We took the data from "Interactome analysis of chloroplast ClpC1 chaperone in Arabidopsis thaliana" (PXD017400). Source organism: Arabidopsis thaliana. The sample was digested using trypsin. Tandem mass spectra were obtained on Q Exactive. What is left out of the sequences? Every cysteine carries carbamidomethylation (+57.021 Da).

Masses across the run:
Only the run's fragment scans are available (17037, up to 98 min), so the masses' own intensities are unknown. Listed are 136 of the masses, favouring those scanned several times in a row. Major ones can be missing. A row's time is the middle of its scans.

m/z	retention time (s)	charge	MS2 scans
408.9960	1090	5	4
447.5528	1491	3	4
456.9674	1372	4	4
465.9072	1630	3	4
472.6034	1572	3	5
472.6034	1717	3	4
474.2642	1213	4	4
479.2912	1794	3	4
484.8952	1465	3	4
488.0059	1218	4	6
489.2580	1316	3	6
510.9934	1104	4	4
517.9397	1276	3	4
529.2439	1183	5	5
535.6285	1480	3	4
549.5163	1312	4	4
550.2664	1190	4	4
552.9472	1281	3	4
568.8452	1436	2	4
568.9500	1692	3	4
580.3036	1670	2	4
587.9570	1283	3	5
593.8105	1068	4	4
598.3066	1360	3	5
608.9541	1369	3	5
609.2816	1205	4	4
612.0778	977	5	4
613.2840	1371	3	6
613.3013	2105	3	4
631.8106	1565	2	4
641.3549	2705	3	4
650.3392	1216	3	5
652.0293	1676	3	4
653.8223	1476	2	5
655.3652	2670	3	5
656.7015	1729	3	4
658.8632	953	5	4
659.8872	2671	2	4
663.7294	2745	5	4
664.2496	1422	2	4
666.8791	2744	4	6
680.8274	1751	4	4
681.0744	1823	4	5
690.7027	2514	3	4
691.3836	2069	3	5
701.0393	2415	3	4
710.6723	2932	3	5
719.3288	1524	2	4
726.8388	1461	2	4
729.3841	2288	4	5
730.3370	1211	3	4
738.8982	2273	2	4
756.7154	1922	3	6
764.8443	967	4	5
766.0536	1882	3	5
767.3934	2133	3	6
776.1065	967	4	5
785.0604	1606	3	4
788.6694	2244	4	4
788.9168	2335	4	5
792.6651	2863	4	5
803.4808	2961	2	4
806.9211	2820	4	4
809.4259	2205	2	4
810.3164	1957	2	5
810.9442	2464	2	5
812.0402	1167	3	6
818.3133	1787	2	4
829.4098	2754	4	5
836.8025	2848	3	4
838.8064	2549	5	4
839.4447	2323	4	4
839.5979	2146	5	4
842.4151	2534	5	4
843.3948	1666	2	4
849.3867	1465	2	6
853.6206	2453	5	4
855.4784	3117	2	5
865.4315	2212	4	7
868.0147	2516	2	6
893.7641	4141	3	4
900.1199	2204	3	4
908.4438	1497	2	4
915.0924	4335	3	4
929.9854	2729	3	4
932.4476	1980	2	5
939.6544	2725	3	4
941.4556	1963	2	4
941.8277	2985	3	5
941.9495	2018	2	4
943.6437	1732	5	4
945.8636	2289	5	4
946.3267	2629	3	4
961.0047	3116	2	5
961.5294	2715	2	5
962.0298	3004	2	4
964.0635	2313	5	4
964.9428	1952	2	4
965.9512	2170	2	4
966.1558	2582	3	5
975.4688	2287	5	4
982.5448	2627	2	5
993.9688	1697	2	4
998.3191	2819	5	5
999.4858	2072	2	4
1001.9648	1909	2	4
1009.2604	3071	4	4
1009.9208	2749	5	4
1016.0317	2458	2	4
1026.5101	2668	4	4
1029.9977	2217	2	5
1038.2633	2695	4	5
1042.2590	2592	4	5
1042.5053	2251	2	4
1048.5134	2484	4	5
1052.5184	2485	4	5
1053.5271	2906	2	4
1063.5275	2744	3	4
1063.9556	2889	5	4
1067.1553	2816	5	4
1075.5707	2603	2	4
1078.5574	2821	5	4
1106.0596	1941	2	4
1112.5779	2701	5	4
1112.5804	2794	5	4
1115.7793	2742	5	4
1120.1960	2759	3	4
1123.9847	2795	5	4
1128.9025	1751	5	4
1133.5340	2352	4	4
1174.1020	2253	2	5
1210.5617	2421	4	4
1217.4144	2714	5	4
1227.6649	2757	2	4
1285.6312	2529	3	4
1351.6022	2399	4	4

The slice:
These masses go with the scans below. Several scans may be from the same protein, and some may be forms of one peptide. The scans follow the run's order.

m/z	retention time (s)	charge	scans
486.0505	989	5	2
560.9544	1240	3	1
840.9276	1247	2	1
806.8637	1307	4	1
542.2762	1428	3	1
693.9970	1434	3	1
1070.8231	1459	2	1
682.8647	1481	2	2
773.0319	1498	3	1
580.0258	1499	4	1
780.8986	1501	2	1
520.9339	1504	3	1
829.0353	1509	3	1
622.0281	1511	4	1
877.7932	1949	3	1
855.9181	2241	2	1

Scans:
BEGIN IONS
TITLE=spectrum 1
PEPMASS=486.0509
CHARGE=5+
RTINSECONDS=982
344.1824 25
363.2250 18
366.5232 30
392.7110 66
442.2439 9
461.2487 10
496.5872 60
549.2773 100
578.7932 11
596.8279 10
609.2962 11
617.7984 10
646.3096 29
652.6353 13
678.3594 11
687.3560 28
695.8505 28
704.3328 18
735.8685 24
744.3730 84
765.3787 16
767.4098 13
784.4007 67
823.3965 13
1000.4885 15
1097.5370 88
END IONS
Peaks accounted for:
m/z 687.3560: y5+
m/z 344.1824: y5++
m/z 784.4007: y6+ +P
m/z 392.7110: y6++
m/z 1000.4885: y8+ +SE
m/z 1097.5370: y9+ +P
m/z 549.2773: y9++
m/z 366.5232: y9+++
m/z 617.7984: y10++ +H
m/z 646.3096: y11++ +G
m/z 695.8505: y12++ +V
m/z 744.3730: y13++ +P
m/z 496.5872: y13+++
m/z 596.8279: b12++
m/z 609.2962: y10-NH3++
m/z 735.8685: y13-NH3++
m/z 461.2487: b9-H2O++
Match: ATAHKLESTPVGHPSEPHFQQK - very likely
From: hypothetical protein (At1g02700, A0A654E6G1)

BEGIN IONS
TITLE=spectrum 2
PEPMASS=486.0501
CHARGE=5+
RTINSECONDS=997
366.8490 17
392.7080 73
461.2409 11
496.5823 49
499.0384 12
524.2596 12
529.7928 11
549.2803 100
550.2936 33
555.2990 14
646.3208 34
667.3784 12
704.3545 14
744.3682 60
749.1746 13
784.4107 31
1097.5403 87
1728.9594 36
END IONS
The same precursor as scan 1 and at about the same time. Recurring here: scan 1's y6+, y6++, y9+, y9++, y11++, y13++ and y13+++.
Peaks accounted for:
m/z 550.2936: y4+
m/z 784.4107: y6+ +PH
m/z 392.7080: y6++
m/z 1097.5403: y9+ +PSE
m/z 549.2803: y9++
m/z 646.3208: y11++ +GH
m/z 744.3682: y13++ +PV
m/z 496.5823: y13+++
m/z 461.2409: b9-H2O++
Match: ATAHKLESTPVGHPSEPHFQQK - toss-up
From: hypothetical protein (At1g02700, A0A654E6G1), if the peptide is right

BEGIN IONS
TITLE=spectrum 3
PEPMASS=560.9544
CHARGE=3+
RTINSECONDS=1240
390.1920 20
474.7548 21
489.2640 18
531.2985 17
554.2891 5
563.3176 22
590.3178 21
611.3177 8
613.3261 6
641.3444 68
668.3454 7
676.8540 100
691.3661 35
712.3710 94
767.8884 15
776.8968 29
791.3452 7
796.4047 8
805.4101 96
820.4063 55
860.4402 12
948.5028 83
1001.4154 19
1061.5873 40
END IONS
Peaks accounted for:
m/z 390.1920: y4+
m/z 489.2640: y5+ +V
m/z 590.3178: y6+ +T
m/z 691.3661: y7+ +T
m/z 820.4063: y8+ +E
m/z 948.5028: y9+ +K
m/z 474.7548: y9++
m/z 1061.5873: y10+ +I
m/z 531.2985: y10++
m/z 641.3444: y12++ +GY
m/z 676.8540: y13++ +A
m/z 712.3710: y14++ +A
m/z 776.8968: y15++ +E
m/z 805.4101: y16++ +G
m/z 668.3454: y13-NH3++
m/z 767.8884: y15-H2O++
m/z 796.4047: y16-H2O++
Match: AGEAAGYIKETTVEGGK - near certain
From: hypothetical protein (AT9943_LOCUS9247, A0A7G2EGW6)

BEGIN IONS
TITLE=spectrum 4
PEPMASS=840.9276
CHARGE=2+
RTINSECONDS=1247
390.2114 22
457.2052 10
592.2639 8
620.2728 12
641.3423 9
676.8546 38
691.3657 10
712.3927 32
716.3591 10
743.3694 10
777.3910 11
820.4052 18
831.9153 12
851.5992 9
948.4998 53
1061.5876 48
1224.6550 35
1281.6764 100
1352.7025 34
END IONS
The same neutral mass as scan 3, at another charge and at about the same time. Recurring here: that scan's y7+, y8+, y9+, y10+, y12++ and y13++.
Peaks accounted for:
m/z 691.3657: y7+
m/z 820.4052: y8+ +E
m/z 948.4998: y9+ +K
m/z 1061.5876: y10+ +I
m/z 1224.6550: y11+ +Y
m/z 1281.6764: y12+ +G
m/z 641.3423: y12++
m/z 1352.7025: y13+ +A
m/z 676.8546: y13++
m/z 457.2052: b6+
m/z 620.2728: b7+ +Y
m/z 831.9153: prec-H2O++
Match: AGEAAGYIKETTVEGGK - very likely
From: hypothetical protein (AT9943_LOCUS9247, A0A7G2EGW6)

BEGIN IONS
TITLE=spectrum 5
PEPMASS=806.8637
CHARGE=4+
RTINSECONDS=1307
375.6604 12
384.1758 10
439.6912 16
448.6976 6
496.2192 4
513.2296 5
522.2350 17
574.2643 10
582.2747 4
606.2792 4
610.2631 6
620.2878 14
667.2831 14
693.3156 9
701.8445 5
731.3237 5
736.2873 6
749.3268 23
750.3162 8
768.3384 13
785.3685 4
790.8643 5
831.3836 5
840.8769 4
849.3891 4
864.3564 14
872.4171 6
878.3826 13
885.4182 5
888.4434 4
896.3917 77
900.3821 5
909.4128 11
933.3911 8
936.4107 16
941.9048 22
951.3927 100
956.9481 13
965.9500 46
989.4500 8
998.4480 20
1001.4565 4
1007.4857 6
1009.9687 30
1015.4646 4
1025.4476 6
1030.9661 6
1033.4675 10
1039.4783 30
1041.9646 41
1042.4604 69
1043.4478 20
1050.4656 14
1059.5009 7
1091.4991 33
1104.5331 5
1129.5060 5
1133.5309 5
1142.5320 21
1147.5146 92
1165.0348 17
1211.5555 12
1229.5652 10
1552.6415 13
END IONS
Peaks accounted for:
m/z 620.2878: y6+
m/z 749.3268: y7+ +E
m/z 864.3564: y8+ +D
m/z 951.3927: y9+ +S
m/z 1050.4656: y10+ +V
m/z 1147.5146: y11+ +P
m/z 574.2643: y11++
m/z 1552.6415: y15+
m/z 840.8769: y16++ +K
m/z 941.9048: y18++ +SD
m/z 998.4480: y19++ +L
m/z 1041.9646: y20++ +S
m/z 1091.4991: y21++ +V
m/z 1165.0348: y22++ +F
m/z 496.2192: b4+
m/z 610.2631: b6+ +GG
m/z 667.2831: b7+ +G
m/z 768.3384: b8+ +T
m/z 896.3917: b9+ +Q
m/z 448.6976: b9++
m/z 1043.4478: b10+ +F
m/z 522.2350: b10++
m/z 1142.5320: b11+ +V
m/z 1229.5652: b12+ +S
m/z 606.2792: b18+++
m/z 965.9500: b19++ +N
m/z 1039.4783: b20++ +M(ox)
m/z 693.3156: b20+++
m/z 731.3237: y7-H2O+
m/z 933.3911: y9-H2O+
m/z 1129.5060: y11-H2O+
m/z 989.4500: y19-H2O++
m/z 1009.9687: y20-CH4SO++
m/z 1033.4675: y20-NH3++
m/z 1059.5009: y21-CH4SO++
m/z 750.3162: b8-H2O+
m/z 375.6604: b8-H2O++
m/z 878.3826: b9-H2O+
m/z 439.6912: b9-H2O++
m/z 1025.4476: b10-H2O+
m/z 513.2296: b10-H2O++
m/z 1211.5555: b12-H2O+
m/z 956.9481: b19-H2O++
m/z 1030.9661: b20-NH3++
m/z 1015.4646: a10+
m/z 790.8643: prec-CH4SO++++
m/z 1042.4604: y20++ iso1
Match: HQTEGGGTQFVSLSDKGSNM(ox)PVSDEGEGETK - near certain
From: hypothetical protein (AT9943_LOCUS9247, A0A7G2EGW6)

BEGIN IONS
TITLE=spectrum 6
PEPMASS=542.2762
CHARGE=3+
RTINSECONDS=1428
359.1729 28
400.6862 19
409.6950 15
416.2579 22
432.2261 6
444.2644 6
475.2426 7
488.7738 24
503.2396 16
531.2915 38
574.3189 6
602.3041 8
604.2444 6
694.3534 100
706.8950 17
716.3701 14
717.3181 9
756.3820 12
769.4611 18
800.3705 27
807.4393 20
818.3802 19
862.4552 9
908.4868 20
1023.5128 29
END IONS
Peaks accounted for:
m/z 416.2579: y3+ +QIR
m/z 531.2915: y4+ +D
m/z 694.3534: y5+ +Y
m/z 807.4393: y6+ +L
m/z 908.4868: y7+ +T
m/z 1023.5128: y8+ +D
m/z 503.2396: b4+
m/z 602.3041: b5+ +V
m/z 359.1729: b6++ +D
m/z 818.3802: b7+ +T
m/z 409.6950: b7++
m/z 800.3705: b7-H2O+
m/z 400.6862: b7-H2O++
m/z 475.2426: a4+
Match: LHDHVDTLYDQIR - near certain
From: COP9 signalosome complex subunit 1 (CSN1, P45432)

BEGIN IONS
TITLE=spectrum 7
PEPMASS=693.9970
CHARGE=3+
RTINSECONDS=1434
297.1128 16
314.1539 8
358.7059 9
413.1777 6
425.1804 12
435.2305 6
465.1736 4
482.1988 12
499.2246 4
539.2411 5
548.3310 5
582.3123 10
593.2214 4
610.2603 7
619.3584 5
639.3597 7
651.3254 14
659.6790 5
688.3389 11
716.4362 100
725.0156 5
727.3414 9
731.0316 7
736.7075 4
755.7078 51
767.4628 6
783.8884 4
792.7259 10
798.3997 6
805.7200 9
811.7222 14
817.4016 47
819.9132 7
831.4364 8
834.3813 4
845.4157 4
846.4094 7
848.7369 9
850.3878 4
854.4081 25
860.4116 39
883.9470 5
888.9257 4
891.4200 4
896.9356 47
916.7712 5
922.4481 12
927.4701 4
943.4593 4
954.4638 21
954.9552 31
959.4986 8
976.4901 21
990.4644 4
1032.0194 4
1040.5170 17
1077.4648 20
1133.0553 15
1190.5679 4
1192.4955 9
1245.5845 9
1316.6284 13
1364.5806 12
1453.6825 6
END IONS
Peaks accounted for:
m/z 435.2305: y3+ +YPR
m/z 619.3584: y5+ +AI
m/z 358.7059: y6++ +P
m/z 831.4364: y7+ +D
m/z 959.4986: y9+ +GA
m/z 1245.5845: y12+ +GND
m/z 1316.6284: y13+ +A
m/z 1453.6825: y14+ +H
m/z 727.3414: y14++
m/z 783.8884: y15++ +I
m/z 896.9356: y17++ +PE
m/z 954.4638: y18++ +D
m/z 1364.5806: b14+
Match: TADPEIHAGNDGADPAIYPR - near certain
From: hypothetical protein (At1g02700, A0A654E6G1)

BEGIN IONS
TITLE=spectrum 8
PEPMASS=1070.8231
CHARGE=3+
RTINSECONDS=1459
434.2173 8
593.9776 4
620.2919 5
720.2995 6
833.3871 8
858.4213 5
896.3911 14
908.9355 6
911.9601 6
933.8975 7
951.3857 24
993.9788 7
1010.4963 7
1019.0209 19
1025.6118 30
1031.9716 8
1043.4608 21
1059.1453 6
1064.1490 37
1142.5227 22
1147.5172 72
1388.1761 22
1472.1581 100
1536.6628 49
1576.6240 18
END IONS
Peaks accounted for:
m/z 434.2173: y4+
m/z 620.2919: y6+ +GE
m/z 951.3857: y9+ +SDE
m/z 1147.5172: y11+ +PV
m/z 1536.6628: y15+
m/z 933.8975: y18++ +SDK
m/z 1472.1581: y29++
m/z 896.3911: b9+
m/z 1043.4608: b10+ +F
m/z 1142.5227: b11+ +V
m/z 908.9355: b18++
m/z 1064.1490: prec-H2O+++
Match: HQTEGGGTQFVSLSDKGSNMPVSDEGEGETK via the M+2 peak - very likely
From: hypothetical protein (AT9943_LOCUS9247, A0A7G2EGW6)

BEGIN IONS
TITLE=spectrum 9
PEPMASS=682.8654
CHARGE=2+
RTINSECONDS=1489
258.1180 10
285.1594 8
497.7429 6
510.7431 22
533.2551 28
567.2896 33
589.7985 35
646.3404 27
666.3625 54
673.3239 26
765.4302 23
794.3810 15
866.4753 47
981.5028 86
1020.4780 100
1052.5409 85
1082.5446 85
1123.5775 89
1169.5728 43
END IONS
Peaks accounted for:
m/z 567.2896: y5+
m/z 666.3625: y6+ +V
m/z 765.4302: y7+ +V
m/z 866.4753: y8+ +T
m/z 981.5028: y9+ +D
m/z 1052.5409: y10+ +A
m/z 1123.5775: y11+ +A
Match: AAVAADTVVGYTAR - near certain
From: hypothetical protein (AT9943_LOCUS9247, A0A7G2EGW6)

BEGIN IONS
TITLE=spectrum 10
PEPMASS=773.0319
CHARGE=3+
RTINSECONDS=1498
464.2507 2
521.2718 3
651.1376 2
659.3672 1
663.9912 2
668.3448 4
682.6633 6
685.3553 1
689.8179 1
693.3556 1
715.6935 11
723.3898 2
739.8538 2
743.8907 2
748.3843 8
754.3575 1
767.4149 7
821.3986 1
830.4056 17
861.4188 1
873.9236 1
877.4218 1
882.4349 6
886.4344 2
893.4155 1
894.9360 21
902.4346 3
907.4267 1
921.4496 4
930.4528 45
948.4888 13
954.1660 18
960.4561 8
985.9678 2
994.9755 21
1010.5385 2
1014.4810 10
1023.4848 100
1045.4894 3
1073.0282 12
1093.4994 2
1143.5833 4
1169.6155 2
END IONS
Peaks accounted for:
m/z 464.2507: y4+
m/z 521.2718: y5+ +G
m/z 668.3448: y6+ +F
m/z 767.4149: y7+ +V
m/z 882.4349: y8+ +D
m/z 1010.5385: y9+ +K
m/z 830.4056: y15++
m/z 894.9360: y16++ +E
m/z 930.4528: y17++ +A
m/z 994.9755: y18++ +E
m/z 1023.4848: y19++ +G
m/z 682.6633: y19+++
m/z 1073.0282: y20++ +V
m/z 821.3986: y15-H2O++
m/z 886.4344: y16-NH3++
m/z 921.4496: y17-H2O++
m/z 985.9678: y18-H2O++
m/z 1014.4810: y19-H2O++
Match: GDVGEAEYGRGSEKDVFGYGPK - near certain
From: hypothetical protein (AT9943_LOCUS9247, A0A7G2EGW6)

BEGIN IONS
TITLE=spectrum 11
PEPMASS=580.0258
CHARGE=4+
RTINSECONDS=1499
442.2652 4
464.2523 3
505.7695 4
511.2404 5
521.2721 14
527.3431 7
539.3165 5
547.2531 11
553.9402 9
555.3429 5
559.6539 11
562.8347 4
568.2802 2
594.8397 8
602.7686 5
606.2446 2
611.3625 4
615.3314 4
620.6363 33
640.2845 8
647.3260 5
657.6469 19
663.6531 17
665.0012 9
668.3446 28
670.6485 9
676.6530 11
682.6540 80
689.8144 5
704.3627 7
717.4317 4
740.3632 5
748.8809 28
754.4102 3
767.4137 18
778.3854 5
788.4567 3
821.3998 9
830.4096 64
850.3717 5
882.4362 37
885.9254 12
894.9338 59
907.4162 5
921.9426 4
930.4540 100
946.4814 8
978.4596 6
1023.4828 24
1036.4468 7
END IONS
The same neutral mass as scan 10, in a different charge state and at about the same time. Shared peaks include that scan's y6+, y7+, y8+, y15++, y16++, y17++, y19++ and y19+++.
Peaks accounted for:
m/z 464.2523: y4+
m/z 521.2721: y5+ +G
m/z 668.3446: y6+ +F
m/z 767.4137: y7+ +V
m/z 882.4362: y8+ +D
m/z 505.7695: y9++ +K
m/z 748.8809: y14++
m/z 830.4096: y15++ +Y
m/z 553.9402: y15+++
m/z 894.9338: y16++ +E
m/z 930.4540: y17++ +A
m/z 620.6363: y17+++
m/z 663.6531: y18+++ +E
m/z 1023.4828: y19++ +G
m/z 682.6540: y19+++
m/z 740.3632: y14-NH3++
m/z 821.3998: y15-H2O++
m/z 885.9254: y16-H2O++
m/z 921.9426: y17-NH3++
Match: GDVGEAEYGRGSEKDVFGYGPK - near certain
From: hypothetical protein (AT9943_LOCUS9247, A0A7G2EGW6)

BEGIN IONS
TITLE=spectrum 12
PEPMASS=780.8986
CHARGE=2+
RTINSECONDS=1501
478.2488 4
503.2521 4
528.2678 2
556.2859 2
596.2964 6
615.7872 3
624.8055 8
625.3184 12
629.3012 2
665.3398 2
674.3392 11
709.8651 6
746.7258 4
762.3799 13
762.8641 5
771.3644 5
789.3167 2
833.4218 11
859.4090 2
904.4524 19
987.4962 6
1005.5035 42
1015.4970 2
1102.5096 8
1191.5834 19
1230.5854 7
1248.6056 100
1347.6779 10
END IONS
Peaks accounted for:
m/z 478.2488: y4+
m/z 625.3184: y5+ +F
m/z 762.3799: y6+ +H
m/z 833.4218: y7+ +A
m/z 904.4524: y8+ +A
m/z 1005.5035: y9+ +T
m/z 503.2521: y9++
m/z 1191.5834: y10+ +W
m/z 596.2964: y10++
m/z 1248.6056: y11+ +G
m/z 624.8055: y11++
m/z 1347.6779: y12+ +V
m/z 674.3392: y12++
m/z 709.8651: y13++ +A
m/z 556.2859: b6+
m/z 987.4962: y9-H2O+
m/z 1230.5854: y11-H2O+
m/z 665.3398: y12-H2O++
Match: AAAVGWTAAHFTTEK - near certain
From: hypothetical protein (AT9943_LOCUS9247, A0A7G2EGW6)

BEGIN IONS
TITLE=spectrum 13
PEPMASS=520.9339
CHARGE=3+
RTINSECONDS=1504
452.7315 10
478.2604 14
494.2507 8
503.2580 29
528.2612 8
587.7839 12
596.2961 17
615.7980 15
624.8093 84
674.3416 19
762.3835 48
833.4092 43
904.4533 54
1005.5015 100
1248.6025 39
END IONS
The same neutral mass as scan 12, at another charge and at about the same time. The peaks in common include that scan's y7+, y8+, y9+, y9++, y10++, y11+, y11++ and y12++.
Peaks accounted for:
m/z 762.3835: y6+
m/z 833.4092: y7+ +A
m/z 904.4533: y8+ +A
m/z 452.7315: y8++
m/z 1005.5015: y9+ +T
m/z 503.2580: y9++
m/z 596.2961: y10++ +W
m/z 1248.6025: y11+ +G
m/z 624.8093: y11++
m/z 674.3416: y12++ +V
m/z 494.2507: y9-H2O++
m/z 587.7839: y10-NH3++
m/z 615.7980: y11-H2O++
Match: AAAVGWTAAHFTTEK - near certain
From: hypothetical protein (AT9943_LOCUS9247, A0A7G2EGW6)

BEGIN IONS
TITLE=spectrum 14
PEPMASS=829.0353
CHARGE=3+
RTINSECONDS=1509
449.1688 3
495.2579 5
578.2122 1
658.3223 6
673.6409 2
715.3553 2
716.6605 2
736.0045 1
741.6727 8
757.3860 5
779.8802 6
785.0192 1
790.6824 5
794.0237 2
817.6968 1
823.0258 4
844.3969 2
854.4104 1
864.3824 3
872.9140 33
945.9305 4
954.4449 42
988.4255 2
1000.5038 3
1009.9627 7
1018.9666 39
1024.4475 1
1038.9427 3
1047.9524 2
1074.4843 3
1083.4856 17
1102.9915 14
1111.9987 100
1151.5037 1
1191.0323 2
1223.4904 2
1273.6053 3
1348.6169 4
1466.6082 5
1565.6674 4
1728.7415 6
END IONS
Peaks accounted for:
m/z 495.2579: y5+
m/z 658.3223: y6+ +Y
m/z 757.3860: y7+ +V
m/z 1000.5038: y9+ +KD
m/z 1273.6053: y12+ +GSE
m/z 715.3553: y13++ +R
m/z 779.8802: y14++ +E
m/z 844.3969: y15++ +E
m/z 872.9140: y16++ +G
m/z 954.4449: y17++ +Y
m/z 1018.9666: y18++ +E
m/z 1083.4856: y19++ +E
m/z 1111.9987: y20++ +G
m/z 741.6727: y20+++
m/z 449.1688: b4+
m/z 578.2122: b5+ +E
m/z 854.4104: y8-H2O+
m/z 945.9305: y17-NH3++
m/z 1009.9627: y18-H2O++
m/z 1074.4843: y19-H2O++
m/z 1102.9915: y20-H2O++
m/z 823.0258: prec-H2O+++
Match: DFGEEYGEERGSEKDVYGYGAK - near certain
From: hypothetical protein (AT9943_LOCUS9247, A0A7G2EGW6)

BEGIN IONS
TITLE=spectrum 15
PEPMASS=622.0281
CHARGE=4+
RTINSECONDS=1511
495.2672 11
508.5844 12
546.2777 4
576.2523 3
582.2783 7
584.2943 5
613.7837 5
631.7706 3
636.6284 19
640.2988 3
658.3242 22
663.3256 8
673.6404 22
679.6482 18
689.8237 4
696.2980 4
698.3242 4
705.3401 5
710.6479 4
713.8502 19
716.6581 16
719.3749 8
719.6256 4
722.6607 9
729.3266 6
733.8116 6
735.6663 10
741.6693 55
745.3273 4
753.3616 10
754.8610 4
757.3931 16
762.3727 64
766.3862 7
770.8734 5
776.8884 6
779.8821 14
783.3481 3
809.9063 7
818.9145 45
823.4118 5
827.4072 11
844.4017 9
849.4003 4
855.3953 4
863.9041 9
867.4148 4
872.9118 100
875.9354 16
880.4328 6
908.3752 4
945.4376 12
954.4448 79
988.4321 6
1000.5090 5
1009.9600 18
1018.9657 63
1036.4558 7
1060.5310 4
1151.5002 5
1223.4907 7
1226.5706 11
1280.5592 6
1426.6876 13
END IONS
The same neutral mass as scan 14, at another charge and at about the same time. Shared peaks include scan 14's y7+, y9+, y14++, y15++, y16++, y17++, y18++ and y20+++.
Peaks accounted for:
m/z 658.3242: y6+
m/z 757.3931: y7+ +V
m/z 1000.5090: y9+ +KD
m/z 779.8821: y14++
m/z 844.4017: y15++ +E
m/z 872.9118: y16++ +G
m/z 582.2783: y16+++
m/z 954.4448: y17++ +Y
m/z 636.6284: y17+++
m/z 1018.9657: y18++ +E
m/z 679.6482: y18+++
m/z 722.6607: y19+++ +E
m/z 741.6693: y20+++ +G
m/z 855.3953: y8-NH3+
m/z 770.8734: y14-H2O++
m/z 863.9041: y16-H2O++
m/z 945.4376: y17-H2O++
m/z 1009.9600: y18-H2O++
Match: DFGEEYGEERGSEKDVYGYGAK - very likely
From: hypothetical protein (AT9943_LOCUS9247, A0A7G2EGW6)

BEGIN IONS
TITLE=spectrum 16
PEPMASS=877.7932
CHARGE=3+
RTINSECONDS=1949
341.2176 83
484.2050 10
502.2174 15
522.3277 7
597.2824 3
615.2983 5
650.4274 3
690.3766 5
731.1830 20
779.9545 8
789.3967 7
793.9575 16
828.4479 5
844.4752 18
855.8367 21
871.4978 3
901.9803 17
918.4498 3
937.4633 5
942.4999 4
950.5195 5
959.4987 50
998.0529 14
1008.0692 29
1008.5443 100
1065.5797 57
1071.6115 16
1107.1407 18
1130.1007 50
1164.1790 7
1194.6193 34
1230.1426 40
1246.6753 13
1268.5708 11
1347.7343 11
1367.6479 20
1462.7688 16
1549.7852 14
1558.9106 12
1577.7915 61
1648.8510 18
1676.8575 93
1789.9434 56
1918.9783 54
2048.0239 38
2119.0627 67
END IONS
Peaks accounted for:
m/z 341.2176: y3+ +PPK
m/z 650.4274: y6+ +PLV
m/z 793.9575: y14++
m/z 844.4752: y15++ +T
m/z 901.9803: y16++ +D
m/z 959.4987: y17++ +D
m/z 1065.5797: y19++ +IV
m/z 1130.1007: y20++ +E
m/z 1230.1426: y22++ +AE
m/z 502.2174: b5+
m/z 615.2983: b6+ +I
m/z 1194.6193: b22++
m/z 484.2050: b5-H2O+
m/z 597.2824: b6-H2O+
m/z 1577.7915: b15-H2O+
m/z 789.3967: b15-H2O++
m/z 918.4498: b17-H2O++
Match: TAAEEIVDDTPRPSLEEQPLVPPK - very likely
From: hypothetical protein (At1g02700, A0A654E6G1)

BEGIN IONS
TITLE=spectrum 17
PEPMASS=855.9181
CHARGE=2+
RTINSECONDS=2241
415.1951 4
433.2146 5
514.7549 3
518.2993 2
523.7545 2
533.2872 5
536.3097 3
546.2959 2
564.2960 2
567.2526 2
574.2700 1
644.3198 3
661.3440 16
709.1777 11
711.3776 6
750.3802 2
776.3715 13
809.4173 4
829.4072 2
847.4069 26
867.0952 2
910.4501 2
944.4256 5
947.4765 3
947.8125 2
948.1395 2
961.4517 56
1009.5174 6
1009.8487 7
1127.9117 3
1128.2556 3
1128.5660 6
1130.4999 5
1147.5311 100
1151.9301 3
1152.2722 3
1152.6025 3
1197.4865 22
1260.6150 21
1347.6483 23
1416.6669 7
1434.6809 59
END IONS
Peaks accounted for:
m/z 533.2872: y4+
m/z 661.3440: y5+ +Q
m/z 776.3715: y6+ +D
m/z 847.4069: y7+ +A
m/z 961.4517: y8+ +N
m/z 1147.5311: y9+ +W
m/z 574.2700: y9++
m/z 1260.6150: y10+ +L
m/z 1347.6483: y11+ +S
m/z 1434.6809: y12+ +S
m/z 750.3802: b6+
m/z 644.3198: y5-NH3+
m/z 944.4256: y8-NH3+
m/z 1130.4999: y9-NH3+
m/z 1416.6669: y12-H2O+
m/z 546.2959: b5-H2O+
Match: LYSSLWNADQWATR - near certain
From: Probable xyloglucan endotransglucosylase/hydrolase protein 25 (XTH25, Q38907)

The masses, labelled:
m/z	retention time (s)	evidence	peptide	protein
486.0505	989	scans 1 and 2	ATAHKLESTPVGHPSEPHFQQK	hypothetical protein (A0A654E6G1)
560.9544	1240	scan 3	AGEAAGYIKETTVEGGK	hypothetical protein (A0A7G2EGW6)
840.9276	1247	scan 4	AGEAAGYIKETTVEGGK	hypothetical protein (A0A7G2EGW6)
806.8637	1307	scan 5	HQTEGGGTQFVSLSDKGSNM(ox)PVSDEGEGETK	hypothetical protein (A0A7G2EGW6)
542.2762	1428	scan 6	LHDHVDTLYDQIR	CSN1
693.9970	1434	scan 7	TADPEIHAGNDGADPAIYPR	hypothetical protein (A0A654E6G1)
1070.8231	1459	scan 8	HQTEGGGTQFVSLSDKGSNMPVSDEGEGETK via the M+2 peak	hypothetical protein (A0A7G2EGW6)
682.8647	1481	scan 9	AAVAADTVVGYTAR	hypothetical protein (A0A7G2EGW6)
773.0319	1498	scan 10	GDVGEAEYGRGSEKDVFGYGPK	hypothetical protein (A0A7G2EGW6)
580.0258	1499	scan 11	GDVGEAEYGRGSEKDVFGYGPK	hypothetical protein (A0A7G2EGW6)
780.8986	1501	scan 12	AAAVGWTAAHFTTEK	hypothetical protein (A0A7G2EGW6)
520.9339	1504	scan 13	AAAVGWTAAHFTTEK	hypothetical protein (A0A7G2EGW6)
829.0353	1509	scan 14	DFGEEYGEERGSEKDVYGYGAK	hypothetical protein (A0A7G2EGW6)
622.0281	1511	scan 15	DFGEEYGEERGSEKDVYGYGAK	hypothetical protein (A0A7G2EGW6)
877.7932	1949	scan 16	TAAEEIVDDTPRPSLEEQPLVPPK	hypothetical protein (A0A654E6G1)
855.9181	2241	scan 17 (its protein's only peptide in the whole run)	LYSSLWNADQWATR	XTH25 (rests on one peptide)

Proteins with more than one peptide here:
- Scans 1, 7 and 16: 3 peptides of hypothetical protein (At1g02700, A0A654E6G1). These scans cover residues 36-55, 68-91 and 95-116 of its 247 residues. Scan 2 may belong here too.
- Scans 3, 4, 5, 8, 9, 10, 11, 12, 13, 14 and 15: 6 peptides of hypothetical protein (AT9943_LOCUS9247, A0A7G2EGW6). These scans cover residues 368-398, 703-719, 732-746, 784-797, 828-849 and 857-878 of its 957 residues.